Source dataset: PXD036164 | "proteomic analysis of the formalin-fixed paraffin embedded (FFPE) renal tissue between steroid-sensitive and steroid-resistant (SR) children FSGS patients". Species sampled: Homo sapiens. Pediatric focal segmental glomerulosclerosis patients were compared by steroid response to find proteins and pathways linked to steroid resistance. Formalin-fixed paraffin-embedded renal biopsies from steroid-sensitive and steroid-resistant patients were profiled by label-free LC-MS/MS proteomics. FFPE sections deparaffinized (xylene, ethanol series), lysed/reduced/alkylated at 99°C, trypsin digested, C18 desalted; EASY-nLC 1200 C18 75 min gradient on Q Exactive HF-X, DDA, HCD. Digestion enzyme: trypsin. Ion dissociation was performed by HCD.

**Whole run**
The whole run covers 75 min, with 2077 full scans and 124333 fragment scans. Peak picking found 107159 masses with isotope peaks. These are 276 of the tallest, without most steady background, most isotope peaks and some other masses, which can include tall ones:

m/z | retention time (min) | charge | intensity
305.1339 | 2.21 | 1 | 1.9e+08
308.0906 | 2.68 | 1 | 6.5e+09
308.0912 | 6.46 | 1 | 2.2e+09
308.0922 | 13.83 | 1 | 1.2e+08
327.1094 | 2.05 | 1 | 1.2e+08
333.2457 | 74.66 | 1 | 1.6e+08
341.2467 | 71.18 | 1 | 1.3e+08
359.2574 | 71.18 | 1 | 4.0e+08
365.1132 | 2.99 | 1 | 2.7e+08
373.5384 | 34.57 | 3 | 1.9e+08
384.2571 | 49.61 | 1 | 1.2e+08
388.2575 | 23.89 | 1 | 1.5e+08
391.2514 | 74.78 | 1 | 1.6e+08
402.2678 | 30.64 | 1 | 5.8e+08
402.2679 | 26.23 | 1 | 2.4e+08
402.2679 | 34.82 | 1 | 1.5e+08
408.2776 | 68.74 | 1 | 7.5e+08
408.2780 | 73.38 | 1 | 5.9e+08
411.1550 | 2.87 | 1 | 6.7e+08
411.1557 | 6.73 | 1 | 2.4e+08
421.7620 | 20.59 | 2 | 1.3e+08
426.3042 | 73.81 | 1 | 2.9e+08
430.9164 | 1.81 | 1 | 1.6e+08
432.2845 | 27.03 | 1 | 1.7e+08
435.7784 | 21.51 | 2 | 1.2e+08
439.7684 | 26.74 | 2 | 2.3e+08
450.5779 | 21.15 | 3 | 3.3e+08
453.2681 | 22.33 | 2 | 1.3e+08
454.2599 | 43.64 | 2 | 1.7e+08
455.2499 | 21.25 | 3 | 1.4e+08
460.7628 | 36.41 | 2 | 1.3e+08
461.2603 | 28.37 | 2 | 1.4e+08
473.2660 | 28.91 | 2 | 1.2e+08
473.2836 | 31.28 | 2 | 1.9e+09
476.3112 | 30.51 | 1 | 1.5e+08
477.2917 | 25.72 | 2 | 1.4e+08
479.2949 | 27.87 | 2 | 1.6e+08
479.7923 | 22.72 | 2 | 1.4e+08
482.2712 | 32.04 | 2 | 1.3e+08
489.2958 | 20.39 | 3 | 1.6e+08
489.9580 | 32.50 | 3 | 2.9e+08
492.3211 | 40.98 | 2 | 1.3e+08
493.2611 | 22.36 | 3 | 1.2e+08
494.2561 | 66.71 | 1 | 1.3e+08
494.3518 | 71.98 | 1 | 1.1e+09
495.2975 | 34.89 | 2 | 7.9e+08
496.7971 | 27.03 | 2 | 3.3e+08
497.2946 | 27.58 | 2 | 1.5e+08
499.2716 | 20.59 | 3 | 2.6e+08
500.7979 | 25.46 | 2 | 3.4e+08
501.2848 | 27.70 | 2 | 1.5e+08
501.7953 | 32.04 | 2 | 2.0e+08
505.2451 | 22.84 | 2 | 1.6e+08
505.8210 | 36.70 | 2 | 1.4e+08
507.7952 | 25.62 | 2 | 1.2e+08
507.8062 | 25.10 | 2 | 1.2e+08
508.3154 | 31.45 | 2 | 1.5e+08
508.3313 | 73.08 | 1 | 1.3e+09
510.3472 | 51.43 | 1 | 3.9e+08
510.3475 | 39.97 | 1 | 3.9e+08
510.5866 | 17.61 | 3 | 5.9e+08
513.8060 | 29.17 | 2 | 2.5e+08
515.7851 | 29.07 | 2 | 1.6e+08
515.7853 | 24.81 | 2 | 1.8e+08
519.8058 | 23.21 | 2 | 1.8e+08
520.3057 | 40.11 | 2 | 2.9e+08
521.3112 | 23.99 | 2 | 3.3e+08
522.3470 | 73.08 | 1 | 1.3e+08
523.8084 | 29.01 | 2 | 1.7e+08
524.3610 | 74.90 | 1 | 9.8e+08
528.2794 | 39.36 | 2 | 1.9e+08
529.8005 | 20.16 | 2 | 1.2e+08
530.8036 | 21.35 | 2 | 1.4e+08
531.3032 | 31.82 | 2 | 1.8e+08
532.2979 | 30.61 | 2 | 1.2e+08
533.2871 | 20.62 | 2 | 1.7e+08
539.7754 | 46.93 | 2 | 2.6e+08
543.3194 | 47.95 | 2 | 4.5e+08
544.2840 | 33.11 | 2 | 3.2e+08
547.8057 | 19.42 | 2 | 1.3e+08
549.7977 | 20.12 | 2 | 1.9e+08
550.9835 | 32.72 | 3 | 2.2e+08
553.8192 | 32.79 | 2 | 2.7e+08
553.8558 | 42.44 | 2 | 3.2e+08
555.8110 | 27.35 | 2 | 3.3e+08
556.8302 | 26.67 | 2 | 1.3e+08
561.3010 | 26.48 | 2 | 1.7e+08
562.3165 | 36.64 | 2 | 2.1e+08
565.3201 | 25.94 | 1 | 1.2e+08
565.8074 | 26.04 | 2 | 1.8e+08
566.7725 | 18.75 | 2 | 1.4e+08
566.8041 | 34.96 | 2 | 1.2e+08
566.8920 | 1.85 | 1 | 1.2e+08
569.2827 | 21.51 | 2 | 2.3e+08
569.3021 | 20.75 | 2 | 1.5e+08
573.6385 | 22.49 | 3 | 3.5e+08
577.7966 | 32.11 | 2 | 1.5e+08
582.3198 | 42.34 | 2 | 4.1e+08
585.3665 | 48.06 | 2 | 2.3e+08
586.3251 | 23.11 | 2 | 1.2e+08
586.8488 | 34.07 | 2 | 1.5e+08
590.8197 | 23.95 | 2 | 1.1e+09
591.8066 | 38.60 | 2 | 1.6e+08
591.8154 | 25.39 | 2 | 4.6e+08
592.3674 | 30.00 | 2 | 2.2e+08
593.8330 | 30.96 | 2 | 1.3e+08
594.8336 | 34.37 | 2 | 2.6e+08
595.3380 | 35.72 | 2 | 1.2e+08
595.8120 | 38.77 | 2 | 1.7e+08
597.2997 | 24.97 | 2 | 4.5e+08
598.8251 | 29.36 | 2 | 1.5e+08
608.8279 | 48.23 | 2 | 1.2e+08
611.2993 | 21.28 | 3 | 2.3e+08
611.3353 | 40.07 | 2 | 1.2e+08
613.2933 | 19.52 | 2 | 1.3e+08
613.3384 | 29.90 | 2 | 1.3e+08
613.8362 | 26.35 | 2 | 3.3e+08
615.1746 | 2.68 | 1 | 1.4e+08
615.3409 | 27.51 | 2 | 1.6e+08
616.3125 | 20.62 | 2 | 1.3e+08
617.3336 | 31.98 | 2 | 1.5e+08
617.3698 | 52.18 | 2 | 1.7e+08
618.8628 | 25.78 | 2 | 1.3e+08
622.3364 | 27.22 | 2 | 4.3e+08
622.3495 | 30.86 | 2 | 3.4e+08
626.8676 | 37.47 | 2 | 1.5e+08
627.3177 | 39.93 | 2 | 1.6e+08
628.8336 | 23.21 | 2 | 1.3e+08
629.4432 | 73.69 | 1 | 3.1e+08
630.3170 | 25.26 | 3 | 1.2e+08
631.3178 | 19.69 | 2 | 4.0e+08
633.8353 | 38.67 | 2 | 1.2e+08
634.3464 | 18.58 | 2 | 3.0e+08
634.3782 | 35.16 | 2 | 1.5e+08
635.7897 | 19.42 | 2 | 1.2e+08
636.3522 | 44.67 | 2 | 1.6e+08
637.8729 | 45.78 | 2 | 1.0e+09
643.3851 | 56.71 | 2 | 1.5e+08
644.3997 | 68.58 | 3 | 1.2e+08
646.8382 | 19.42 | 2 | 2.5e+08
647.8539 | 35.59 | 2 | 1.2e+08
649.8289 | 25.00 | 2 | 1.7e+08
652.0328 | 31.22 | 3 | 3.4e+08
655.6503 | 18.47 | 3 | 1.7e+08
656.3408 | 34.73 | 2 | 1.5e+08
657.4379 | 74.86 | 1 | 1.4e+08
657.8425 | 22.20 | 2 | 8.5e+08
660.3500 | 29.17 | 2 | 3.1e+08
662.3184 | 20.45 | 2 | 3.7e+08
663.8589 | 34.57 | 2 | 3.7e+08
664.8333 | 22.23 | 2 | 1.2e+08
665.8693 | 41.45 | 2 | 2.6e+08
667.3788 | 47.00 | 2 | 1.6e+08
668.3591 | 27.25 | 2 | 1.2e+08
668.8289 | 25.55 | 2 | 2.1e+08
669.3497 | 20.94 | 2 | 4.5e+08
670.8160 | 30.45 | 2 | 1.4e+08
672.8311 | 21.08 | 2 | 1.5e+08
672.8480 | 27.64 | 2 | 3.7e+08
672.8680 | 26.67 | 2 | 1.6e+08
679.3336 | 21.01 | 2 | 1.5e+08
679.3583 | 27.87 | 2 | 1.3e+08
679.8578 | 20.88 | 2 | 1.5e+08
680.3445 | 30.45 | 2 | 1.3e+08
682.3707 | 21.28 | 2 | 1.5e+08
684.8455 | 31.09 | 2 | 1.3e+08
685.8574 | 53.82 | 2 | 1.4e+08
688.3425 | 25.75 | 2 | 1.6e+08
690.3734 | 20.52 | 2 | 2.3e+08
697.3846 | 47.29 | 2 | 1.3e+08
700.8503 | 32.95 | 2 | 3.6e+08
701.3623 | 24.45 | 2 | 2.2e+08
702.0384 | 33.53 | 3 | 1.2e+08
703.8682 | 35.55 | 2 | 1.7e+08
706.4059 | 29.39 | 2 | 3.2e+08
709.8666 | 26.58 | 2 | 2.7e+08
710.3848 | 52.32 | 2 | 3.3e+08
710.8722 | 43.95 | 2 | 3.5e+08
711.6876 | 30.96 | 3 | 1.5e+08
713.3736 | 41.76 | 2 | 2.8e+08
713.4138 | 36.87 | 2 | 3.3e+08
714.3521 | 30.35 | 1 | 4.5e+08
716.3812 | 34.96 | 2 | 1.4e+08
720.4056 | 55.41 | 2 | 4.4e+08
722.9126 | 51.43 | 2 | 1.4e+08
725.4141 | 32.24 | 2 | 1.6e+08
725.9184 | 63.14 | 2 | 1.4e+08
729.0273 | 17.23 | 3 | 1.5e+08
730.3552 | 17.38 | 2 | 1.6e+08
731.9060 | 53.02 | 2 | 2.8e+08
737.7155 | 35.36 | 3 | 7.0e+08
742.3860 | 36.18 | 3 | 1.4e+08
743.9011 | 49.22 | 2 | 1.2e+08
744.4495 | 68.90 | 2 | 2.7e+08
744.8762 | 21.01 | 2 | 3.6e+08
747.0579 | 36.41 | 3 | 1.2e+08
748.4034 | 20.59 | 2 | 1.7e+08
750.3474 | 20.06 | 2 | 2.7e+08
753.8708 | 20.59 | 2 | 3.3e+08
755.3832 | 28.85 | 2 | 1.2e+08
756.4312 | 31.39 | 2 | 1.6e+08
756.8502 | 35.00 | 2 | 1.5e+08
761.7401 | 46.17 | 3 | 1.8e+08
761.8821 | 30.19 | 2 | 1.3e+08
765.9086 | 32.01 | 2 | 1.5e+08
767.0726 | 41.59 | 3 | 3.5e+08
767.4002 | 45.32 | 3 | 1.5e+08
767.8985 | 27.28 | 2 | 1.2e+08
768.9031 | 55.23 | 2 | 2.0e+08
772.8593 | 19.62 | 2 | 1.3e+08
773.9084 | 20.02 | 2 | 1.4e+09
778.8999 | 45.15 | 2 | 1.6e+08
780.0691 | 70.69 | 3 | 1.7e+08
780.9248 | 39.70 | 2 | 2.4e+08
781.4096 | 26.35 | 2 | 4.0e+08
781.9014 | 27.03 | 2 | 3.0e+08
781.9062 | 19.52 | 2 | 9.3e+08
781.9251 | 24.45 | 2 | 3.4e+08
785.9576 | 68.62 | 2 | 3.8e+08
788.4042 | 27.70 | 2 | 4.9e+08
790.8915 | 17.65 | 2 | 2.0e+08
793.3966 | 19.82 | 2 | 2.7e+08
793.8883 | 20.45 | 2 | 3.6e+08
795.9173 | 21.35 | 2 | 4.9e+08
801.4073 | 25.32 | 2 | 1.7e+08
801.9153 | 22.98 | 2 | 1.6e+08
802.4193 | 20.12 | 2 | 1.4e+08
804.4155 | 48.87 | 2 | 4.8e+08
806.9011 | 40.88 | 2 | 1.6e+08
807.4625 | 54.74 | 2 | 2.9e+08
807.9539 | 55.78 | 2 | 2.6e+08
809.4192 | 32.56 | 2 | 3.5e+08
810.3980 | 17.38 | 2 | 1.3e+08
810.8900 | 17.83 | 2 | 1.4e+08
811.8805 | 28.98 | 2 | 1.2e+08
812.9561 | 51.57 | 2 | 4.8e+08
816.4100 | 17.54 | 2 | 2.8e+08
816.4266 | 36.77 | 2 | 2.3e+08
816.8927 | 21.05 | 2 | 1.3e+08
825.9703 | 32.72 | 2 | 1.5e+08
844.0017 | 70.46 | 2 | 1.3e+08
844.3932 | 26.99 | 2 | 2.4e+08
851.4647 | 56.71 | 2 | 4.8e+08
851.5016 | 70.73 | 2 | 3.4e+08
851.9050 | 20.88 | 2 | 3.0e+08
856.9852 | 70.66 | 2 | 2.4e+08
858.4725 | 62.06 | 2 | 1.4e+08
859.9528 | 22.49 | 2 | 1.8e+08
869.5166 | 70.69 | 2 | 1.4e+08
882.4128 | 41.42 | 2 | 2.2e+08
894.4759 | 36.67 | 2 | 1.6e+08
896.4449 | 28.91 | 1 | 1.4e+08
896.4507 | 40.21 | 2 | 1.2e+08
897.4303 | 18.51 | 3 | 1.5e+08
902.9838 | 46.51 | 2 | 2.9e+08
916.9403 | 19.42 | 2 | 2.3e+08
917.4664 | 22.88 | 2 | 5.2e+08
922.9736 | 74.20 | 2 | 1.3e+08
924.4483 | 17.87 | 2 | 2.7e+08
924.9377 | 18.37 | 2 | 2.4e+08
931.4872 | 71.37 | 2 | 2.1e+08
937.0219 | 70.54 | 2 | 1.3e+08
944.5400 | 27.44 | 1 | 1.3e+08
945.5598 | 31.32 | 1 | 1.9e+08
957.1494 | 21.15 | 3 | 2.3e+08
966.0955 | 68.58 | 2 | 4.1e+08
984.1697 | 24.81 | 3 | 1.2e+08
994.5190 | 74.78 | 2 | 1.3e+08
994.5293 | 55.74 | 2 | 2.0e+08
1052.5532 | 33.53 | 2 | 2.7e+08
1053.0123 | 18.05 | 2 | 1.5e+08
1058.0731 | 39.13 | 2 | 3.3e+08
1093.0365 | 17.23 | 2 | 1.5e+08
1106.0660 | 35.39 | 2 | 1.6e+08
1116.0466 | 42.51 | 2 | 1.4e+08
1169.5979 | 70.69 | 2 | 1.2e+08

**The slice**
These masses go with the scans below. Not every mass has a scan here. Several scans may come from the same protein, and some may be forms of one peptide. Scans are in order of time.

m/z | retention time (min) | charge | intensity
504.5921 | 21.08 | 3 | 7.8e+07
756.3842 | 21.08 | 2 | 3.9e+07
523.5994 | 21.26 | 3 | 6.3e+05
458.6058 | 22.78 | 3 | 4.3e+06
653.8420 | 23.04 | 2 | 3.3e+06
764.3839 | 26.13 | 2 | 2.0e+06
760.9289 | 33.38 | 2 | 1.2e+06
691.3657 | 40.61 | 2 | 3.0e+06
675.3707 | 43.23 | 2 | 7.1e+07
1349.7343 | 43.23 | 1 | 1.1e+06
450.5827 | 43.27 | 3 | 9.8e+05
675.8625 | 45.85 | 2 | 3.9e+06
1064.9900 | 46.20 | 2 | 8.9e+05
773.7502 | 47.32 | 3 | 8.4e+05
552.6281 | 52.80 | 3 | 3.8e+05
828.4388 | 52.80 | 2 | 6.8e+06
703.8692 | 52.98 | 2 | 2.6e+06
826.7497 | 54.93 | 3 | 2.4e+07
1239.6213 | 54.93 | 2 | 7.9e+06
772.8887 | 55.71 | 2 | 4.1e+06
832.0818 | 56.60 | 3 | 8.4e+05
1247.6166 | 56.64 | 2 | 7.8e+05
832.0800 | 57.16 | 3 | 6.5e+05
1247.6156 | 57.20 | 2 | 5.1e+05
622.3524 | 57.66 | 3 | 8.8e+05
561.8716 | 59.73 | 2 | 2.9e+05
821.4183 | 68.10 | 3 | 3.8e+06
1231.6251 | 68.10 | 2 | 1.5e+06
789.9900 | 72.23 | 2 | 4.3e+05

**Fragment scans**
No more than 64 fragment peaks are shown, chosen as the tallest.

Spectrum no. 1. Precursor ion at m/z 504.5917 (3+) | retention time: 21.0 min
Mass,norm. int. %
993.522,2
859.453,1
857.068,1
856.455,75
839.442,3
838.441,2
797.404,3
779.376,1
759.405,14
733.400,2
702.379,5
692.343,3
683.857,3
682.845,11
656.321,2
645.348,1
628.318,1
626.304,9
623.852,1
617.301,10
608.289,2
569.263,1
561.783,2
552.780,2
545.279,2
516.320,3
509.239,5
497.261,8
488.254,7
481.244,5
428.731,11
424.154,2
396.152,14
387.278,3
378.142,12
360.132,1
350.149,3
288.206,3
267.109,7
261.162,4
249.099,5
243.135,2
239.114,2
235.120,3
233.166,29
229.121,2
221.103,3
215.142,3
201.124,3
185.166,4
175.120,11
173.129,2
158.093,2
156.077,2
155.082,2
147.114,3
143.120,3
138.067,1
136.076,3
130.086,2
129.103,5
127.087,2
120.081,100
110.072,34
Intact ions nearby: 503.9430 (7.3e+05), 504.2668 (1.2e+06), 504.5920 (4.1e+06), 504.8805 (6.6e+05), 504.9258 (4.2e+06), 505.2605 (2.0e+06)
Best hit: FLEEHPGGEEVLR [99%]
Protein: Cytochrome b5 (CYB5A, P00167)
Peak annotations: 110.072 [imm H], 120.081 [imm F], 127.087 [int(PG-28)], 155.082 [int(PG)], 158.093 [y1-17], 175.120 [y1], 201.124 [int(EV-28)], 215.142 [int(LE-28)], 229.121 [int(EV)], 233.166 [a2], 235.120 [int(HP)], 239.114 [int(EH-28)], 243.135 [int(LE)], 249.099 [int(EH-18)], 261.162 [b2], 267.109 [int(EH)], 288.206 [y2], 378.142 [int(EEH-18)], 387.278 [y3], 396.152 [int(EEH)], 428.731 [y8^2], 488.254 [y9-18^2], 497.261 [y9^2], 509.239 [int(LEEH)], 516.320 [y4], 552.780 [y10-18^2], 561.783 [y10^2], 617.301 [y11-18^2], 626.304 [y11^2], 682.845 [y12^2], 702.379 [y6], 759.405 [y7], 838.441 [y8-18], 856.455 [y8], 993.522 [y9]

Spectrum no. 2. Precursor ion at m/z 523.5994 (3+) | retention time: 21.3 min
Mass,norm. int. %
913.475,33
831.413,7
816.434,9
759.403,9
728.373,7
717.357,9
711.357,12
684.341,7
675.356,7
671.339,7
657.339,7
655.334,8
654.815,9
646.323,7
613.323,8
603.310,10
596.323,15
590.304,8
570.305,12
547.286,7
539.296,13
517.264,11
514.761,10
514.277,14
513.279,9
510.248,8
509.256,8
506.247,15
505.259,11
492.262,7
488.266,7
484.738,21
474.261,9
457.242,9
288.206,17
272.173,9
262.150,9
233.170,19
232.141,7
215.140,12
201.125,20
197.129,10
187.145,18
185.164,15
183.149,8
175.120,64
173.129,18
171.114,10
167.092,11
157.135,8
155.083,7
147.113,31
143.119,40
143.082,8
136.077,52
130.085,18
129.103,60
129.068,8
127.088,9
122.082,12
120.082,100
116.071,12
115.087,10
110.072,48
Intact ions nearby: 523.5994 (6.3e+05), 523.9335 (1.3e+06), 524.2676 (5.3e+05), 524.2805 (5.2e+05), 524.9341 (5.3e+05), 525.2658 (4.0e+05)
Best hit: FLEEHPGGE[Carbamidomethyl]EVLR [35%]; or FLEEHPGGEE[Carbamidomethyl]VLR [35%]
The fragments leave the site open.
Protein: Cytochrome b5 (CYB5A, P00167), if the peptide is right
Peak annotations under the best match: 110.072 [imm H], 120.082 [imm F], 175.120 [y1], 288.206 [y2], 457.242 [y8^2], 517.264 [y9-17^2], 654.815 [y11^2], 711.357 [y12^2], 759.403 [y6], 913.475 [y8]

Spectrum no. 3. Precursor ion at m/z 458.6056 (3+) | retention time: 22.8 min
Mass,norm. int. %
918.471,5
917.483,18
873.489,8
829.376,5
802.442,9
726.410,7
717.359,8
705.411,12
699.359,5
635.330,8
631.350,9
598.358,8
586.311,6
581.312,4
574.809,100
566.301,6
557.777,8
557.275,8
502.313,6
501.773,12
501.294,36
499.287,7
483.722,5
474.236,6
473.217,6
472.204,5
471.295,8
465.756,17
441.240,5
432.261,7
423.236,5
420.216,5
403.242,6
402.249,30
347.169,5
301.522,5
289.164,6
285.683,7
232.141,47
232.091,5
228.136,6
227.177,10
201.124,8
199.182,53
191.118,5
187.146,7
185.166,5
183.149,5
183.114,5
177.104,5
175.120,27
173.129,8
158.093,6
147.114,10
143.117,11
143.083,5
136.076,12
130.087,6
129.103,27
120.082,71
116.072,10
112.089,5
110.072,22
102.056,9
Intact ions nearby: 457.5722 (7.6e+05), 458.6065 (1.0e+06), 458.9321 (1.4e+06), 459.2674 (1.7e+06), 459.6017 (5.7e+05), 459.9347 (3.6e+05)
Best hit: VQK[Methyl]EVAGFVLNR [70%]; or VQKE[Methyl]VAGFVLNR [20%]
The fragments leave the site open.
Protein: Lambda-crystallin homolog (CRYL1, Q9Y2S2)
Peak annotations under the best match: 102.056 [imm E], 112.089 [imm R-17], 120.082 [imm F], 158.093 [y1-17], 175.120 [y1], 228.136 [b2], 289.164 [y2], 402.249 [y3], 471.295 [a4], 499.287 [b4], 598.358 [b5], 631.350 [y5-17], 705.411 [y6], 726.410 [b7], 873.489 [b8]

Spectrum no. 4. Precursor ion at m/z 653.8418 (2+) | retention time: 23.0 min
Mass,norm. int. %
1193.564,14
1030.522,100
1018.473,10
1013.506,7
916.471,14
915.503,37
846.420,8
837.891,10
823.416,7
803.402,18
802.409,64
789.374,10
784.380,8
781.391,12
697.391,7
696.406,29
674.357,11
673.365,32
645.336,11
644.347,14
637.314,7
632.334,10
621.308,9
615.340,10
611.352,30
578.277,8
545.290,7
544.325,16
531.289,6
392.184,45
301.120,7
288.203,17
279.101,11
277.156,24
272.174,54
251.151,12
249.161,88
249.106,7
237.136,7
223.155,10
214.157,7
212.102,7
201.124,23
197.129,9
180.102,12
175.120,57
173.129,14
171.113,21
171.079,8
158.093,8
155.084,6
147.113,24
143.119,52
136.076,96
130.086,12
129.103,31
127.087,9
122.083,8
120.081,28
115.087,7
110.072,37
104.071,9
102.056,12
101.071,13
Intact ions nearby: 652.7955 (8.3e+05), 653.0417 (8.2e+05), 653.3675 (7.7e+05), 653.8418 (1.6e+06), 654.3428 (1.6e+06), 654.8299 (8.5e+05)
Best hit: LYDIEQ[Deamidated]QQIR [95%]
Protein: Lambda-crystallin homolog (CRYL1, Q9Y2S2)
Peak annotations: 101.071 [imm Q], 102.056 [imm E], 136.076 [imm Y], 158.093 [y1-17], 175.120 [y1], 249.161 [a2], 277.156 [b2], 279.101 [int(YD)], 288.203 [y2], 392.184 [b3], 544.325 [y4], 673.365 [y5], 802.409 [y6], 915.503 [y7], 1030.522 [y8]

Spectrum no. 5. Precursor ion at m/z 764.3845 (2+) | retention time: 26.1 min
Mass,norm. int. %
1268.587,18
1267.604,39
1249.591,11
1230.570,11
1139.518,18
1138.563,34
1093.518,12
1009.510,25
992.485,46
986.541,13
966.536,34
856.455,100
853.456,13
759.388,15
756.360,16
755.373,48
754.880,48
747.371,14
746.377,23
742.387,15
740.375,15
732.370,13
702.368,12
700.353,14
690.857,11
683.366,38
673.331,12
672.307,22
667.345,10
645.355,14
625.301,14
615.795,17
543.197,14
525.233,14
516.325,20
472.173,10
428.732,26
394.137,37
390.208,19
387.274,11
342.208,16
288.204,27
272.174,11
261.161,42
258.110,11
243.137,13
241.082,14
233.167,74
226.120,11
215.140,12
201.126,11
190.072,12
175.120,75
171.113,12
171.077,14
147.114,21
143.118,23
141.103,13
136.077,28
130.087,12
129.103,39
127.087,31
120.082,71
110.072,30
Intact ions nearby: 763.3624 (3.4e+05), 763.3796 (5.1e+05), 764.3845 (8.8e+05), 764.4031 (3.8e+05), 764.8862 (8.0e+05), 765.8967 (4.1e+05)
Against scan 1, this peptide measures about 16.00 Da heavier. Shared peaks include scan 1's b2, y1, y2, y3, y6, y7, y8 and y8^2. Shifted by that mass: scan 1's y9 to 1009.510.
Best hit: FLEEH[Oxidation]PGGEEVLR [90%]
Protein: Cytochrome b5 (CYB5A, P00167)
Peak annotations: 110.072 [imm H], 120.082 [imm F], 175.120 [y1], 215.140 [int(LE-28)], 233.167 [a2], 243.137 [int(LE)], 261.161 [b2], 288.204 [y2], 387.274 [y3], 390.208 [b3], 428.732 [y8^2], 525.233 [int(LEEH[Oxidation])], 625.301 [y11-18^2], 645.355 [y5], 672.307 [b5], 702.368 [y6], 742.387 [y7-17], 755.373 [parent-18^2], 759.388 [y7], 856.455 [y8], 992.485 [y9-17], 1009.510 [y9], 1138.563 [y10], 1249.591 [y11-18], 1267.604 [y11]

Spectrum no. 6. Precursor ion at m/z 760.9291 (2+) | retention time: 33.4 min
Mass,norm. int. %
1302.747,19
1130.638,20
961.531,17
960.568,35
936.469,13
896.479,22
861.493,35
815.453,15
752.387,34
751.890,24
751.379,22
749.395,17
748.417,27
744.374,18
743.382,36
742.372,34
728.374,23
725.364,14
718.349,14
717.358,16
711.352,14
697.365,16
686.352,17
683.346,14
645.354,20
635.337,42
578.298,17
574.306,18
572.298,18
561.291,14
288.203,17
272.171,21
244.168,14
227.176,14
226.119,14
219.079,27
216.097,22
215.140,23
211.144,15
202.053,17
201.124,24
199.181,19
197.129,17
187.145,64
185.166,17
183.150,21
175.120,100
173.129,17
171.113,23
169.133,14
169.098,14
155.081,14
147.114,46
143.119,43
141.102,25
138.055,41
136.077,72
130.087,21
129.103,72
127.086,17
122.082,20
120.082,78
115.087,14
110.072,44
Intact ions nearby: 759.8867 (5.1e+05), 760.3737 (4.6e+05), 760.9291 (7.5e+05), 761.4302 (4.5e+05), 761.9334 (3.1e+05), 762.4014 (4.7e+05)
Best hit: AM[Oxidation]ATGLVLIGTGSSVK [80%]
Protein: Tetratricopeptide repeat protein 38 (TTC38, Q5R3I4), if the peptide is right
Peak annotations: 129.103 [y1-18], 130.087 [y1-17], 147.114 [y1], 155.081 [b2-64], 219.079 [b2], 226.119 [b3-64], 561.291 [y6-17], 635.337 [y7], 748.417 [y8], 861.493 [y9], 960.568 [y10], 1302.747 [y14]

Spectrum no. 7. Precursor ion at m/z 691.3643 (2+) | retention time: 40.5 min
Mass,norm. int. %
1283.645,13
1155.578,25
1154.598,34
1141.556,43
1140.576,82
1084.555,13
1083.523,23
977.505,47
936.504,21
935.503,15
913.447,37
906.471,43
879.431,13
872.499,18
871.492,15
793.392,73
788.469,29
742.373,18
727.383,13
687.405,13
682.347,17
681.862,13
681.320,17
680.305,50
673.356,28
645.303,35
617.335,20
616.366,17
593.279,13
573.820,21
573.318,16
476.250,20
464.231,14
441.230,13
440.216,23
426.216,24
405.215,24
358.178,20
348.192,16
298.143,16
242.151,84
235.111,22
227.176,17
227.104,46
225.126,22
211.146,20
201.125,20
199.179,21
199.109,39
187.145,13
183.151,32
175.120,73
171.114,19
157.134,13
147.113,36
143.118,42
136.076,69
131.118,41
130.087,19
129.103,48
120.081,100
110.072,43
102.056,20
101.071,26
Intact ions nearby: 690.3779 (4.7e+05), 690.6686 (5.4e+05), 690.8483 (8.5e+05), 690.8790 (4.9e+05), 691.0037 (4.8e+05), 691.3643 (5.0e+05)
Best hit: LQYAIISEAW[Dioxidation]R [90%]
Protein: Lambda-crystallin homolog (CRYL1, Q9Y2S2)
Peak annotations: 101.071 [imm Q], 102.056 [imm E], 136.076 [imm Y], 175.120 [y1], 225.126 [b2-17], 242.151 [b2], 348.192 [int(YAI)], 405.215 [b3], 464.231 [y3], 476.250 [b4], 593.279 [y4], 680.305 [y5], 682.347 [parent-18^2], 793.392 [y6], 906.471 [y7], 977.505 [y8], 1140.576 [y9]

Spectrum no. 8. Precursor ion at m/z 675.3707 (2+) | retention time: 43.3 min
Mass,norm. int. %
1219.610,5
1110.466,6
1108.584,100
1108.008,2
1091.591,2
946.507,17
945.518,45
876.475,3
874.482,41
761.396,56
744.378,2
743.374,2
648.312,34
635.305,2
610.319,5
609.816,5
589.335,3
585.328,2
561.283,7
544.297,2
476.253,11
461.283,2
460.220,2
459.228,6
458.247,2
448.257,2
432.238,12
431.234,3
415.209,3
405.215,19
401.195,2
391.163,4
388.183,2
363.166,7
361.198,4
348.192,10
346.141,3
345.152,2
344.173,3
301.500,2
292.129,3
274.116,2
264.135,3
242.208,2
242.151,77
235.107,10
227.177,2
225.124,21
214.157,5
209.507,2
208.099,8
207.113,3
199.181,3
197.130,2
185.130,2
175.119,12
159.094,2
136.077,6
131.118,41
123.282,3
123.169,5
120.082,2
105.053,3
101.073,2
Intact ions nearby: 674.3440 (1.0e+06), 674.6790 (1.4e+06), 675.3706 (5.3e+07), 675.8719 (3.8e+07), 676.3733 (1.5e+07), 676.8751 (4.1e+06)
Relative to scan 7, this peptide measures about 31.99 Da lighter. Recurring here: scan 7's b2, b3, b4 and y1. Shifted by that mass: scan 7's y3 to 432.238, y4 to 561.283, y5 to 648.312, y6 to 761.396, y7 to 874.482.
Best hit: LQYAIISEAWR [99%]
Protein: Lambda-crystallin homolog (CRYL1, Q9Y2S2)
Peak annotations: 101.073 [imm Q], 136.077 [imm Y], 159.094 [imm W], 175.119 [y1], 185.130 [int(AI)], 199.181 [int(II-28)], 207.113 [int(YA-28)], 214.157 [a2], 225.124 [b2-17], 227.177 [int(II)], 235.107 [int(YA)], 242.151 [b2], 264.135 [int(QY-28)], 292.129 [int(QY)], 344.173 [y2-17], 348.192 [int(YAI)], 361.198 [y2], 363.166 [int(QYA)], 405.215 [b3], 415.209 [y3-17], 432.238 [y3], 448.257 [a4], 458.247 [b4-18], 459.228 [b4-17], 476.253 [b4], 561.283 [y4], 589.335 [b5], 609.816 [y10-18^2], 610.319 [y10-18^2 13C], 648.312 [y5], 744.378 [y6-17], 761.396 [y6], 874.482 [y7], 945.518 [y8], 1108.584 [y9], 1219.610 [y10-17]

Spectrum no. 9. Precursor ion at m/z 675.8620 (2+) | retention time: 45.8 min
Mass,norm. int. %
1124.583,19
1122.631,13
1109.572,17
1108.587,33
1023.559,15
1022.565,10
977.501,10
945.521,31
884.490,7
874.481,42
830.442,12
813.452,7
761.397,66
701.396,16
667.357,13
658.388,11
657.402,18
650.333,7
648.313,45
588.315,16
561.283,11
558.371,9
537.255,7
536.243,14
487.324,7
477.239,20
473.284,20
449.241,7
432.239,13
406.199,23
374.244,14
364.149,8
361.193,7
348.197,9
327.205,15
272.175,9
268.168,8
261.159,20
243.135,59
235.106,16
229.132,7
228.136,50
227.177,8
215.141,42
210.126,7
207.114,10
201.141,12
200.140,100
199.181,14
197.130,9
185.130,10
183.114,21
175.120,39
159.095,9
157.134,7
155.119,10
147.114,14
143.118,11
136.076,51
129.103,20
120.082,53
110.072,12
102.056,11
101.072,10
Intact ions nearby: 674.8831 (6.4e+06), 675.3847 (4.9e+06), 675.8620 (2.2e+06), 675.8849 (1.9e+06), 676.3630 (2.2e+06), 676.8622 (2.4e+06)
Against scan 8, this peptide measures about 0.98 Da heavier. The peaks in common include that scan's y1, y3, y4, y5, y6, y7, y8 and y9. Moved by the same mass: scan 8's b2 to 243.135, b3 to 406.199, b4 to 477.239.
Best hit: LQ[Deamidated]YAIISEAWR [99%]
Protein: Lambda-crystallin homolog (CRYL1, Q9Y2S2)
Peak annotations: 102.056 [imm E], 136.076 [imm Y], 159.095 [imm W], 175.120 [y1], 215.141 [a2], 243.135 [b2], 348.197 [int(YAI)], 364.149 [int(Q[Deamidated]YA)], 406.199 [b3], 432.239 [y3], 449.241 [a4], 477.239 [b4], 561.283 [y4], 648.313 [y5], 761.397 [y6], 874.481 [y7], 945.521 [y8], 1108.587 [y9]

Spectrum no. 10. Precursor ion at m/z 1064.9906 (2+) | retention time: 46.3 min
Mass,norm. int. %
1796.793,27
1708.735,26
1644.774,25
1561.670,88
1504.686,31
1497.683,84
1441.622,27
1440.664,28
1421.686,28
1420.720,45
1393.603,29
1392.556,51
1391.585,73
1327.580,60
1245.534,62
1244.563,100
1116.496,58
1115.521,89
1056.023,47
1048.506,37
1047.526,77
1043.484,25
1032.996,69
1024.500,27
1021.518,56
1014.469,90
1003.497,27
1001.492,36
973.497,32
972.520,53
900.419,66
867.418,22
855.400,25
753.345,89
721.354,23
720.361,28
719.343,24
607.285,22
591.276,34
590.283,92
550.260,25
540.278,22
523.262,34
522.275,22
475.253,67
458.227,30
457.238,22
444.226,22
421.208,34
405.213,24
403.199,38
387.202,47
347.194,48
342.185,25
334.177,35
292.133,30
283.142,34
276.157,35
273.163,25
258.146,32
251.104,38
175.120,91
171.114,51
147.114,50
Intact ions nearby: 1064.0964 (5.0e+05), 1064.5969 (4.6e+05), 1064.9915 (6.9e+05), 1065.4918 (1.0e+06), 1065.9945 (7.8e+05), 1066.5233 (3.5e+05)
Best hit: GIYSFGLM[Oxidation]ETNFYDQAEK [99%]
Protein: Tetratricopeptide repeat protein 38 (TTC38, Q5R3I4)
Peak annotations: 147.114 [y1], 171.114 [b2], 251.104 [int(YS)], 258.146 [y2-18], 276.157 [y2], 292.133 [int(SFG)], 334.177 [b3], 347.194 [y3], 403.199 [b4-18], 405.213 [int(SFGL)], 421.208 [b4], 457.238 [y4-18], 458.227 [y4-17], 475.253 [y4], 550.260 [b5-18], 590.283 [y5], 607.285 [b6-18], 720.361 [b7-18], 753.345 [y6], 867.418 [b8-18], 900.419 [y7], 1014.469 [b9], 1115.521 [b10], 1244.563 [y10], 1327.580 [y11-64], 1391.585 [y11], 1440.664 [y12-64], 1504.686 [y12], 1561.670 [y13], 1644.774 [y14-64], 1708.735 [y14]

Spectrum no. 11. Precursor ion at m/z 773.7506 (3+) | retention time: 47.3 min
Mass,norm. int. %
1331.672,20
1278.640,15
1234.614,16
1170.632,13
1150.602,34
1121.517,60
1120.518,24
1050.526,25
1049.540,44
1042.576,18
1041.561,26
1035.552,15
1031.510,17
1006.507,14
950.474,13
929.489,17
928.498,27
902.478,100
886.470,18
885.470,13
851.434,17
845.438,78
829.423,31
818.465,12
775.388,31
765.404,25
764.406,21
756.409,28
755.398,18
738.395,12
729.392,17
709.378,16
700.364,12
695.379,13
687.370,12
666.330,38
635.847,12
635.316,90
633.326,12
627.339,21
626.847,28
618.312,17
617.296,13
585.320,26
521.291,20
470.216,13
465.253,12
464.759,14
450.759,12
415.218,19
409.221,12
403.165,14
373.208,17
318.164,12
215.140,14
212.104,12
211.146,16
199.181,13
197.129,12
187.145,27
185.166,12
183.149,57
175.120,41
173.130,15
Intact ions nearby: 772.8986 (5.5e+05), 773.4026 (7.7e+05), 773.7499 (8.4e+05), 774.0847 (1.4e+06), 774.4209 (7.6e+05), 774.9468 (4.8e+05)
Best hit: YSEGIK[Methyl]HVLQTFGPIPEFSR [65%]; or YSE[Methyl]GIKHVLQTFGPIPEFSR [20%]
The fragments leave the site open.
Protein: Lambda-crystallin homolog (CRYL1, Q9Y2S2)
Peak annotations under the best match: 175.120 [y1], 183.149 [int(PI-28)], 211.146 [int(PI)], 318.164 [y5^2], 409.221 [y3], 415.218 [b7^2], 521.291 [b9^2], 585.320 [b10^2], 617.296 [y5-18], 626.847 [b11-18^2], 627.339 [b11-17^2], 635.316 [y5], 635.847 [b11^2], 687.370 [y12-18^2], 700.364 [b12-18^2], 709.378 [b12^2], 829.423 [b7], 902.478 [y8], 928.498 [b8], 1041.561 [b9], 1049.540 [y9], 1150.602 [y10], 1278.640 [y11]

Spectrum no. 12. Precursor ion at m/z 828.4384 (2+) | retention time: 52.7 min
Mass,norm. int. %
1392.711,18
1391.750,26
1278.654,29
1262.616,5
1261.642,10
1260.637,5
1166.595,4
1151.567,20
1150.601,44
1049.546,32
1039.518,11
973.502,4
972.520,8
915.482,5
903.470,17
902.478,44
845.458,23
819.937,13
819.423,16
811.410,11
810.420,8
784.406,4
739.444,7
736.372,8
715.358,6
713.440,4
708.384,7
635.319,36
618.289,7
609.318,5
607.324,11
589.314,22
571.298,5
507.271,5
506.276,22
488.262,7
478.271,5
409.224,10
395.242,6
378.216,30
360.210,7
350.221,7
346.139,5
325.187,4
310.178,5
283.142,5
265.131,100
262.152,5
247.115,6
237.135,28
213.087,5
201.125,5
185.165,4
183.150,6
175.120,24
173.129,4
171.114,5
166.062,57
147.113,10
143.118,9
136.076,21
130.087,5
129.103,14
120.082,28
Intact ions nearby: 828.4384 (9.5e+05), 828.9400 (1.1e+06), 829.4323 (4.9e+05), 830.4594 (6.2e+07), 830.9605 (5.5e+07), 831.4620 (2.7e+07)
Best hit: [Formyl]-HVLQTFGPIPEFSR [90%]
Protein: Lambda-crystallin homolog (CRYL1, Q9Y2S2)
Peak annotations: 120.082 [imm F], 166.062 [b1], 175.120 [y1], 237.135 [a2], 262.152 [y2], 265.131 [b2], 350.221 [a3], 378.216 [b3], 409.224 [y3], 488.262 [b4-18], 506.276 [b4], 589.314 [b5-18], 607.324 [b5], 618.289 [y5-17], 635.319 [y5], 811.410 [b7], 819.423 [parent-18^2], 845.458 [y7], 902.478 [y8], 1049.546 [y9], 1150.601 [y10], 1260.637 [y11-18], 1278.654 [y11], 1391.750 [y12]

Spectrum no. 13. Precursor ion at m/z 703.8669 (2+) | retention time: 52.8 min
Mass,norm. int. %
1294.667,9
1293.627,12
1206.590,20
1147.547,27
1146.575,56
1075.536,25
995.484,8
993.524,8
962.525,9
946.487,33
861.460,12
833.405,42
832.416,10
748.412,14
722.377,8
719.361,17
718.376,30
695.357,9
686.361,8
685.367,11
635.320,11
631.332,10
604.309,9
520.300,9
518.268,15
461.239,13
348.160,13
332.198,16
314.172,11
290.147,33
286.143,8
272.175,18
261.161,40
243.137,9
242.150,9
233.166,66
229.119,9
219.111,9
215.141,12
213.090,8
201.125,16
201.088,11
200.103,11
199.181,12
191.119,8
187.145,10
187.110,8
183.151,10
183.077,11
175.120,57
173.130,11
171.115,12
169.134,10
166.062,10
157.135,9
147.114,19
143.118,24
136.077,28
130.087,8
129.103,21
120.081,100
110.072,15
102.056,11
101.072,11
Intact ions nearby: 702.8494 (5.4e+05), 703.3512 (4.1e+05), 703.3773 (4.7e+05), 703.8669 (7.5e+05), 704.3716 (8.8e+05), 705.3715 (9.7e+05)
Best hit: IFAQ[Deamidated]LDSIIDDR [99%]
Protein: Lambda-crystallin homolog (CRYL1, Q9Y2S2)
Peak annotations: 120.081 [imm F], 173.130 [int(SI-28)], 175.120 [y1], 201.088 [int(AQ[Deamidated])], 201.125 [int(SI)], 215.141 [int(Q[Deamidated]L-28)], 229.119 [int(LD)], 233.166 [a2], 243.137 [int(Q[Deamidated]L)], 261.161 [b2], 290.147 [y2], 314.172 [int(AQ[Deamidated]L)], 332.198 [b3], 461.239 [b4], 695.357 [parent-17^2], 718.376 [y6], 833.405 [y7], 946.487 [y8], 1075.536 [y9], 1146.575 [y10], 1293.627 [y11]

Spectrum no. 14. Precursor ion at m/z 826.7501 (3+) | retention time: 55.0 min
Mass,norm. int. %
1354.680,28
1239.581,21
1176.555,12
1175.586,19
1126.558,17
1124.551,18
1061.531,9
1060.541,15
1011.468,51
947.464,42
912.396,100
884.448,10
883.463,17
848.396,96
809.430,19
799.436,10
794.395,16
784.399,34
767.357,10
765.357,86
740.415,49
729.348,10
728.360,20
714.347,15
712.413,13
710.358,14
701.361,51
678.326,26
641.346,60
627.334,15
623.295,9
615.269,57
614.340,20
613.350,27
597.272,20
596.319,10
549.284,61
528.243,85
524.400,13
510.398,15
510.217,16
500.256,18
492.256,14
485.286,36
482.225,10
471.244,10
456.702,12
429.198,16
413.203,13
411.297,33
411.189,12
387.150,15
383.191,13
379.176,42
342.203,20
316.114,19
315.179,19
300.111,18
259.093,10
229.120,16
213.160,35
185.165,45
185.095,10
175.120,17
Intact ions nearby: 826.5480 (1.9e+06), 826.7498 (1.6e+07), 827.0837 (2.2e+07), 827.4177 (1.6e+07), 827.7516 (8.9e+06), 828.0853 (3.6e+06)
Best hit: LVEEGIVSPSDLDLVM[Oxidation]SEGLGM[Oxidation]R [99%]
Protein: Lambda-crystallin homolog (CRYL1, Q9Y2S2)
Peak annotations: 175.120 [y1], 185.165 [a2], 213.160 [b2], 229.120 [int(VE)], 259.093 [int(EE)], 315.179 [y3-64], 316.114 [int(EEG)], 342.203 [b3], 379.176 [y3], 387.150 [int(SPSD)], 413.203 [int(PSDL)], 429.198 [int(EEGI)], 456.702 [y8^2], 471.244 [b4], 485.286 [y5-64], 492.256 [y4], 549.284 [y5], 641.346 [b6], 678.326 [y6], 701.361 [y7-64], 740.415 [b7], 765.357 [y7], 809.430 [b8-18], 848.396 [y8-64], 912.396 [y8], 947.464 [y9-64], 1011.468 [y9], 1124.551 [y10], 1126.558 [b11], 1239.581 [y11], 1354.680 [b13]

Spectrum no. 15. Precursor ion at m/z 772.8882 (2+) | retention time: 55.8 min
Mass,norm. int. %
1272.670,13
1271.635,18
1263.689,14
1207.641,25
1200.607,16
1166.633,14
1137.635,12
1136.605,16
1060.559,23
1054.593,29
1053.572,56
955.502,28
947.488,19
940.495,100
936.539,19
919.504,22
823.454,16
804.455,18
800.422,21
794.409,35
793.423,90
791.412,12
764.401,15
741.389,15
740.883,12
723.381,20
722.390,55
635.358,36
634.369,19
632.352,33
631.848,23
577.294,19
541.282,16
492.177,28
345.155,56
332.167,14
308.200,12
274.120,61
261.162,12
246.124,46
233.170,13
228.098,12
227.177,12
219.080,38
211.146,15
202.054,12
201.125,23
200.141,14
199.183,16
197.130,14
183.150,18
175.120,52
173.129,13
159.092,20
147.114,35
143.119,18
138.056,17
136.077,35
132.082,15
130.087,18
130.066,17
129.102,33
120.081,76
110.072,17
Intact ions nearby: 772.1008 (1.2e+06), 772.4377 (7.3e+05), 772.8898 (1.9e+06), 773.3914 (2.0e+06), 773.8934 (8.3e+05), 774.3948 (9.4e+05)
Best hit: SWAM[Oxidation]LFASGGFQVK [99%]
Protein: Lambda-crystallin homolog (CRYL1, Q9Y2S2)
Peak annotations: 120.081 [imm F], 129.102 [y1-18], 130.087 [y1-17], 147.114 [y1], 159.092 [imm W], 219.080 [int(AM[Oxidation])], 246.124 [a2], 261.162 [int(LF)], 274.120 [b2], 332.167 [int(AM[Oxidation]L)], 345.155 [b3], 541.282 [b5-64], 635.358 [y6], 722.390 [y7], 740.883 [parent-64^2], 741.389 [parent-64^2 13C], 793.423 [y8], 940.495 [y9], 1053.572 [y10], 1200.607 [y11], 1271.635 [y12]

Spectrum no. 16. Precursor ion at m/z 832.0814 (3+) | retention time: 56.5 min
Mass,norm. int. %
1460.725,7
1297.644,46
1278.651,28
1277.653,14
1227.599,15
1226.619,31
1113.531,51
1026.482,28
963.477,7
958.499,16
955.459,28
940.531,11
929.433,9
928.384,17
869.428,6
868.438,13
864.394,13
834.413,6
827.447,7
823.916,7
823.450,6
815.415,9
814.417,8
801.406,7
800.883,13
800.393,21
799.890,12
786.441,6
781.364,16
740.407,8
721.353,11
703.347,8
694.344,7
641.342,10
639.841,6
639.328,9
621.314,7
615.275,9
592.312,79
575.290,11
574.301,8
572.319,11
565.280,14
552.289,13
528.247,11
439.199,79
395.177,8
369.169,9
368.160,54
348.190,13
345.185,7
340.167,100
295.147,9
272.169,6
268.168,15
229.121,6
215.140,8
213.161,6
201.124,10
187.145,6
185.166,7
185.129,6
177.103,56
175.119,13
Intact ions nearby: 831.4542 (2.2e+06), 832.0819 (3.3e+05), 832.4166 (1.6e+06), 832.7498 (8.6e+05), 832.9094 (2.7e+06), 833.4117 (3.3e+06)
Best hit: LVEEGIVSPSDLDLVM[Oxidation]SEGLGM[Dioxidation]R [40%]
Protein: Lambda-crystallin homolog (CRYL1, Q9Y2S2), if the peptide is right
Peak annotations: 175.119 [y1], 185.166 [a2], 213.161 [b2], 395.177 [y3], 565.280 [y5], 641.342 [b6], 740.407 [b7], 781.364 [y7], 827.447 [b8], 928.384 [y8]

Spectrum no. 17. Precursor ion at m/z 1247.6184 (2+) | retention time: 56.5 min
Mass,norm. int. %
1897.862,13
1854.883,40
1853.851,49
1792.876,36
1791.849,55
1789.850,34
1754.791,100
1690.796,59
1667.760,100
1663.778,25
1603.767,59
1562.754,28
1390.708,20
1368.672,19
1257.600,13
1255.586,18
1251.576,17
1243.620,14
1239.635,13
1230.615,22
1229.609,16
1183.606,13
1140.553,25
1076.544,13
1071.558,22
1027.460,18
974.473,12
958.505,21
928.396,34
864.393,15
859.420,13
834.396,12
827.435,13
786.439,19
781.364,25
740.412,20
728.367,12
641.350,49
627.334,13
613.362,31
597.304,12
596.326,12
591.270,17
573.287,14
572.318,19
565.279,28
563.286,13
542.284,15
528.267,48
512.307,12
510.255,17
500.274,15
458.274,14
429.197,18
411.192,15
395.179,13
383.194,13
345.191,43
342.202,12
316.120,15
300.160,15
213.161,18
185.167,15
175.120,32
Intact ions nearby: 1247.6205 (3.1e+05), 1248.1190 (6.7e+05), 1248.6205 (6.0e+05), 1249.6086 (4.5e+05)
Compared with scan 14, the neutral mass is about 15.99 Da heavier. Shared peaks include scan 14's b2, b3, b6, b7 and y1. Shifted by that mass: scan 14's y5 to 565.279, y7 to 781.364, y8 to 928.396, y9 to 1027.460, y10 to 1140.553.
Best hit: LVEEGIVSPSDLDLVM[Oxidation]SEGLGM[Dioxidation]R [85%]
Protein: Lambda-crystallin homolog (CRYL1, Q9Y2S2)
Peak annotations: 175.120 [y1], 185.167 [a2], 213.161 [b2], 342.202 [b3], 429.197 [int(EEGI)], 500.274 [a5], 510.255 [b5-18], 528.267 [b5], 565.279 [y5], 613.362 [a6], 641.350 [b6], 740.412 [b7], 781.364 [y7], 827.435 [b8], 834.396 [y15^2], 864.393 [y8-64], 928.396 [y8], 1027.460 [y9], 1076.544 [y10-64], 1140.553 [y10], 1239.635 [b12], 1255.586 [y11], 1368.672 [y12], 1603.767 [y15-64], 1667.760 [y15], 1690.796 [y16-64], 1754.791 [y16], 1853.851 [y17]

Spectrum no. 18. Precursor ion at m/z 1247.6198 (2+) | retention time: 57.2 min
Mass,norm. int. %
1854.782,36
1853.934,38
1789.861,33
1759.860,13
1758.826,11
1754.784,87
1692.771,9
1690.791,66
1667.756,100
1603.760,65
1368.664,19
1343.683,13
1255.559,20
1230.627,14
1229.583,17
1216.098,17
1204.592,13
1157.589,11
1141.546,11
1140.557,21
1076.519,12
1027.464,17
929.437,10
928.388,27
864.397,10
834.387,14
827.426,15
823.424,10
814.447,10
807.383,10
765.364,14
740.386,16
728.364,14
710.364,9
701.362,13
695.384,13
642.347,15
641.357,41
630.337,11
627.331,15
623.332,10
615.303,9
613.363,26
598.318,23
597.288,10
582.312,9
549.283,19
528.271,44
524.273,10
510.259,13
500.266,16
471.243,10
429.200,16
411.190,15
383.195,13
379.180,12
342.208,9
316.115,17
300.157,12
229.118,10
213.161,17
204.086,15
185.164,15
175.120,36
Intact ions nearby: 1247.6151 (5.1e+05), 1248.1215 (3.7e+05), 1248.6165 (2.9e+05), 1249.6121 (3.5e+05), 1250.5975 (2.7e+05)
Same precursor as scan 17. A modification may sit on another residue here, which would move the fragments between the two sites. Recurring here: that scan's y8, y9, y10, y11, y12, y15, y15^2 and y16.
Best hit: LVEEGIVSPSDLDLVM[Dioxidation]SEGLGM[Oxidation]R [90%]
Protein: Lambda-crystallin homolog (CRYL1, Q9Y2S2)
Peak annotations: 175.120 [y1], 185.164 [a2], 213.161 [b2], 229.118 [int(VE)], 300.157 [int(EGI)], 316.115 [int(EEG)], 342.208 [b3], 379.180 [y3], 429.200 [int(EEGI)], 471.243 [b4], 510.259 [b5-18], 528.271 [b5], 549.283 [y5], 613.363 [a6], 623.332 [b6-18], 641.357 [b6], 701.362 [y7-64], 765.364 [y7], 834.387 [y15^2], 864.397 [y8-64], 928.388 [y8], 1027.464 [y9], 1140.557 [y10], 1141.546 [y21^2], 1255.559 [y11], 1368.664 [y12], 1667.756 [y15], 1754.784 [y16]

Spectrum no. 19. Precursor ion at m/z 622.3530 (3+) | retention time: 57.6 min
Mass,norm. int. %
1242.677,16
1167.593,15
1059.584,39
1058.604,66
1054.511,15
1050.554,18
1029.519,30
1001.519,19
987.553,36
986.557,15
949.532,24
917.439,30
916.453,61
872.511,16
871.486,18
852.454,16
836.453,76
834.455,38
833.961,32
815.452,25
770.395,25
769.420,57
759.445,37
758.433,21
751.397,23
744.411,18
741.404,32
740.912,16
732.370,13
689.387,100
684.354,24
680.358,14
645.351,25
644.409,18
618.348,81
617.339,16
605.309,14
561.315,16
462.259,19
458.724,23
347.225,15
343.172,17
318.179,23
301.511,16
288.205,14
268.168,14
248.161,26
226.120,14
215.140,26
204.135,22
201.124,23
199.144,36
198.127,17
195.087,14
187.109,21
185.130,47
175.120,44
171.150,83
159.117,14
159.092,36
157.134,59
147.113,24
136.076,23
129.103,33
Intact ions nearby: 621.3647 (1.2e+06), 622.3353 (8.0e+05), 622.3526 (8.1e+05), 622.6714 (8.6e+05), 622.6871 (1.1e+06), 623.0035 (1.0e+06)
Best hit: VVSVLTVLH[Carbamidomethyl]QDWLNGK [65%]; or VVSVLTVLHQD[Carbamidomethyl]WLNGK [5%]
The fragments leave the site open.
Protein: Immunoglobulin gamma-1 heavy chain (P0DOX5) (or a close relative), if the peptide is right
Peak annotations under the best match: 129.103 [y1-18], 147.113 [y1], 159.092 [imm W], 171.150 [a2], 187.109 [y2-17], 199.144 [b2], 204.135 [y2], 268.168 [b3-18], 318.179 [y3], 617.339 [y5], 684.354 [y11^2], 732.370 [y6], 740.912 [y12^2], 833.961 [y14^2], 1054.511 [y8], 1167.593 [y9]

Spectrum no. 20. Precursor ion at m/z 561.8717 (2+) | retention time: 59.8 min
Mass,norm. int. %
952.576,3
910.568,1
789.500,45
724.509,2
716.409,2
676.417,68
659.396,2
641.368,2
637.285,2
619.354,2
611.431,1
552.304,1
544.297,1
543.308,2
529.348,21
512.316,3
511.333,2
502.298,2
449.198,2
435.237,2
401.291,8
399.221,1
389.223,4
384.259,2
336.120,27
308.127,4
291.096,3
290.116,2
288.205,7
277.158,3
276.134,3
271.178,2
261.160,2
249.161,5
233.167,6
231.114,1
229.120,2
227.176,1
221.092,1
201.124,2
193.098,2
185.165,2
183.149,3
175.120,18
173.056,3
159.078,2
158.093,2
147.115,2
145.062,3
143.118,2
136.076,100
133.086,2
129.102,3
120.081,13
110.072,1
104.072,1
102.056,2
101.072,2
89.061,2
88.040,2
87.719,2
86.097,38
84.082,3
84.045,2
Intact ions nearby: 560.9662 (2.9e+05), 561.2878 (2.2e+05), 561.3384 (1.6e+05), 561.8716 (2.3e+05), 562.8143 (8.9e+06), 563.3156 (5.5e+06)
Best hit: [Carbamidomethyl]-VLELLLPIR [35%]; or VLE[Carbamidomethyl]LLLPIR [10%]
The fragments leave the site open.
Protein: Tetratricopeptide repeat protein 38 (TTC38, Q5R3I4), if the peptide is right
Peak annotations under the best match: 84.045 [imm E-18], 86.097 [imm L/I], 102.056 [imm E], 129.102 [a1], 158.093 [y1-17], 175.120 [y1], 271.178 [y2-17], 288.205 [y2], 399.221 [b3], 512.316 [b4], 611.431 [y5], 724.509 [y6]

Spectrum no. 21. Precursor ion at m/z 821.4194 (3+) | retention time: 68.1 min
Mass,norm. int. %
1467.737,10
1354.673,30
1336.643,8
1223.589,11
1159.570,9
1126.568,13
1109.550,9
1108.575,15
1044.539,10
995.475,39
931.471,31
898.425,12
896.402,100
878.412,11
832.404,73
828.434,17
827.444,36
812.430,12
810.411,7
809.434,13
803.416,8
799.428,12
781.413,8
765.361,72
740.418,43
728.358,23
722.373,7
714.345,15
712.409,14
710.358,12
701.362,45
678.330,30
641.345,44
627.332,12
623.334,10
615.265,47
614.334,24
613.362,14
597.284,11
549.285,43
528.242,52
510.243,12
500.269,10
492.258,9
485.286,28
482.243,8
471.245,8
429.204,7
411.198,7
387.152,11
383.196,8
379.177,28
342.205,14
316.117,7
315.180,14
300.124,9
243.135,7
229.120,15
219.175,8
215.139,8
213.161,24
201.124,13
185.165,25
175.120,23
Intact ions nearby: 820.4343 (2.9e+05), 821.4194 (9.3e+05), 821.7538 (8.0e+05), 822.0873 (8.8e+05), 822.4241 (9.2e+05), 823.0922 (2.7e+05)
Relative to scan 14, the neutral mass is about 15.99 Da lighter. Shared peaks include that scan's b11, b13, y1, y3, y4, y5, y6 and y7. Shifted by that mass: that scan's y8 to 896.402, y9 to 995.475, y11 to 1223.589.
Best hit: LVEEGIVSPSDLDLVMSEGLGM[Oxidation]R [99%]
Protein: Lambda-crystallin homolog (CRYL1, Q9Y2S2)
Peak annotations: 175.120 [y1], 185.165 [a2], 201.124 [int(VE-28)], 213.161 [b2], 229.120 [int(VE)], 315.180 [y3-64], 316.117 [int(EEG)], 342.205 [b3], 379.177 [y3], 387.152 [int(SPSD)], 429.204 [int(EEGI)], 471.245 [b4], 485.286 [y5-64], 492.258 [y4], 549.285 [y5], 613.362 [a6], 623.334 [b6-18], 641.345 [b6], 678.330 [y6], 701.362 [y7-64], 740.418 [b7], 765.361 [y7], 809.434 [b8-18], 827.444 [b8], 832.404 [y8-64], 896.402 [y8], 931.471 [y9-64], 995.475 [y9], 1126.568 [b11], 1223.589 [y11], 1336.643 [y12], 1354.673 [b13], 1467.737 [b14]

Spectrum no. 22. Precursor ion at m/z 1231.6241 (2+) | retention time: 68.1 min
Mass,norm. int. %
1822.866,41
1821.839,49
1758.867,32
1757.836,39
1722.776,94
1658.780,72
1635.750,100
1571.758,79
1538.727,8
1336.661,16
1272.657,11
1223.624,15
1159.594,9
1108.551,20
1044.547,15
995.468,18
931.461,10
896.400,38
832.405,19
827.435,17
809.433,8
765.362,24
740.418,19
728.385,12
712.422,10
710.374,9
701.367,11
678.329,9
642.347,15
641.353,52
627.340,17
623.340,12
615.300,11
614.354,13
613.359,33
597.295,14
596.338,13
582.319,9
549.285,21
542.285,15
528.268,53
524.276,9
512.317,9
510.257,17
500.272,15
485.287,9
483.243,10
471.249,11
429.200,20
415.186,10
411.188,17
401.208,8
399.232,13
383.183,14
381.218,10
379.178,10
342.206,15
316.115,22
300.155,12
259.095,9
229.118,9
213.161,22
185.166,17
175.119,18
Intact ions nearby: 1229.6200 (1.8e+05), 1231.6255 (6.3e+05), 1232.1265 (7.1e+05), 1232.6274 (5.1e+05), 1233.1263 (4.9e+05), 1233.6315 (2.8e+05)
Same neutral mass as scan 21, at another charge and at about the same time. Shared peaks include that scan's y1, y3, y5, y6, y7, y8, y9 and y12.
Best hit: LVEEGIVSPSDLDLVMSEGLGM[Oxidation]R [99%]
Protein: Lambda-crystallin homolog (CRYL1, Q9Y2S2)
Peak annotations: 175.119 [y1], 185.166 [a2], 213.161 [b2], 229.118 [int(VE)], 259.095 [int(EE)], 300.155 [int(EGI)], 316.115 [int(EEG)], 342.206 [b3], 379.178 [y3], 415.186 [int(VEEG)], 429.200 [int(EEGI)], 471.249 [b4], 485.287 [y5-64], 500.272 [a5], 510.257 [b5-18], 528.268 [b5], 549.285 [y5], 613.359 [a6], 623.340 [b6-18], 641.353 [b6], 678.329 [y6], 712.422 [a7], 740.418 [b7], 765.362 [y7], 809.433 [b8-18], 832.405 [y8-64], 896.400 [y8], 995.468 [y9], 1044.547 [y10-64], 1108.551 [y10], 1272.657 [y12-64], 1336.661 [y12], 1538.727 [y14], 1635.750 [y15]

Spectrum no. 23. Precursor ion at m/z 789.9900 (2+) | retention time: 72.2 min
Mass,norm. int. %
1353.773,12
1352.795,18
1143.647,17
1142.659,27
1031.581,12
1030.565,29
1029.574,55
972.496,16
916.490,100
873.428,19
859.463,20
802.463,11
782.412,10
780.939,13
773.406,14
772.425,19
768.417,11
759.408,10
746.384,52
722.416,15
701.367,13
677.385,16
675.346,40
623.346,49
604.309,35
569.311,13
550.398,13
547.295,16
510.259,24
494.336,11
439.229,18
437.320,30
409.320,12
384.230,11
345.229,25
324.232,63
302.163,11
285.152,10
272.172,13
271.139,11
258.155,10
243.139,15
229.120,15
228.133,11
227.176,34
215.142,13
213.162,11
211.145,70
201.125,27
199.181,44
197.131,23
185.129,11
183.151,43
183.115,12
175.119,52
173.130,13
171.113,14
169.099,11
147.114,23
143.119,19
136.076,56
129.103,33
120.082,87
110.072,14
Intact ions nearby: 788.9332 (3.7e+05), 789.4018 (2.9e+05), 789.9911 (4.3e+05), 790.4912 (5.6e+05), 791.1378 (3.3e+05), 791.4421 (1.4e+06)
Best hit: LLPLLLGLAAGSDLGR [99%]
Protein: AP-5 complex subunit beta-1 (AP5B1, Q2VPB7)
Peak annotations: 175.119 [y1], 199.181 [a2], 227.176 [b2], 324.232 [b3], 345.229 [y3], 409.320 [a4], 437.320 [b4], 494.336 [int(PLLLG)], 550.398 [b5], 604.309 [y6], 675.346 [y7], 746.384 [y8], 859.463 [y9], 916.490 [y10], 1029.574 [y11], 1142.659 [y12], 1352.795 [y14]

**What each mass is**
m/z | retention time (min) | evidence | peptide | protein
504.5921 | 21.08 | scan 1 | FLEEHPGGEEVLR | CYB5A
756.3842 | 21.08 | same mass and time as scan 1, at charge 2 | FLEEHPGGEEVLR | CYB5A
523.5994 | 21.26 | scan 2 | FLEEHPGGE[Carbamidomethyl]EVLR (only a guess) | CYB5A, if the peptide is right
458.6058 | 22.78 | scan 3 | VQK[Methyl]EVAGFVLNR (site uncertain) | CRYL1
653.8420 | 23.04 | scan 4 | LYDIEQ[Deamidated]QQIR | CRYL1
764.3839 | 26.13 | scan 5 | FLEEH[Oxidation]PGGEEVLR | CYB5A
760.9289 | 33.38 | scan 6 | AM[Oxidation]ATGLVLIGTGSSVK (uncertain) | TTC38, if the peptide is right
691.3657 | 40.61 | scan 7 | LQYAIISEAW[Dioxidation]R | CRYL1
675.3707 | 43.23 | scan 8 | LQYAIISEAWR | CRYL1
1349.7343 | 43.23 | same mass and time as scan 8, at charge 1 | LQYAIISEAWR | CRYL1
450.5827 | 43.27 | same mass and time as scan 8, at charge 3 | LQYAIISEAWR | CRYL1
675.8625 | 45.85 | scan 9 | LQ[Deamidated]YAIISEAWR | CRYL1
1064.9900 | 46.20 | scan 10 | GIYSFGLM[Oxidation]ETNFYDQAEK | TTC38
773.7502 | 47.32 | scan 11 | YSEGIK[Methyl]HVLQTFGPIPEFSR (site uncertain) | CRYL1
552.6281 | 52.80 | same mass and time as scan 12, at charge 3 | [Formyl]-HVLQTFGPIPEFSR | CRYL1
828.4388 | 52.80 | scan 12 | [Formyl]-HVLQTFGPIPEFSR | CRYL1
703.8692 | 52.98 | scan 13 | IFAQ[Deamidated]LDSIIDDR | CRYL1
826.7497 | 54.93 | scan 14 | LVEEGIVSPSDLDLVM[Oxidation]SEGLGM[Oxidation]R | CRYL1
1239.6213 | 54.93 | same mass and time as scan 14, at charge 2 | LVEEGIVSPSDLDLVM[Oxidation]SEGLGM[Oxidation]R | CRYL1
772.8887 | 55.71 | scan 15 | SWAM[Oxidation]LFASGGFQVK | CRYL1
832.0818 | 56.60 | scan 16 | LVEEGIVSPSDLDLVM[Oxidation]SEGLGM[Dioxidation]R (only a guess) | CRYL1, if the peptide is right
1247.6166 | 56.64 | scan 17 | LVEEGIVSPSDLDLVM[Oxidation]SEGLGM[Dioxidation]R | CRYL1
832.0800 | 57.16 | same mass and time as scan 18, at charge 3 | LVEEGIVSPSDLDLVM[Dioxidation]SEGLGM[Oxidation]R | CRYL1
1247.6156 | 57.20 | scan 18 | LVEEGIVSPSDLDLVM[Dioxidation]SEGLGM[Oxidation]R | CRYL1
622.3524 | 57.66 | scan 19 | VVSVLTVLH[Carbamidomethyl]QDWLNGK (uncertain) | Immunoglobulin gamma-1 heavy chain (P0DOX5) (or a close relative), if the peptide is right
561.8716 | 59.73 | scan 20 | [Carbamidomethyl]-VLELLLPIR (only a guess) | TTC38, if the peptide is right
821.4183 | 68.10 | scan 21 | LVEEGIVSPSDLDLVMSEGLGM[Oxidation]R | CRYL1
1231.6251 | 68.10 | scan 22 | LVEEGIVSPSDLDLVMSEGLGM[Oxidation]R | CRYL1
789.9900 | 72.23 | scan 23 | LLPLLLGLAAGSDLGR | AP5B1

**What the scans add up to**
- Scans 3, 4, 7, 8, 9, 11, 12, 13, 14, 15, 17, 18, 21 and 22: 8 peptides of Lambda-crystallin homolog (CRYL1, Q9Y2S2). These scans cover residues 20-43, 105-116, 186-231 and 255-274 of its 319 residues. Scan 16 may belong here too.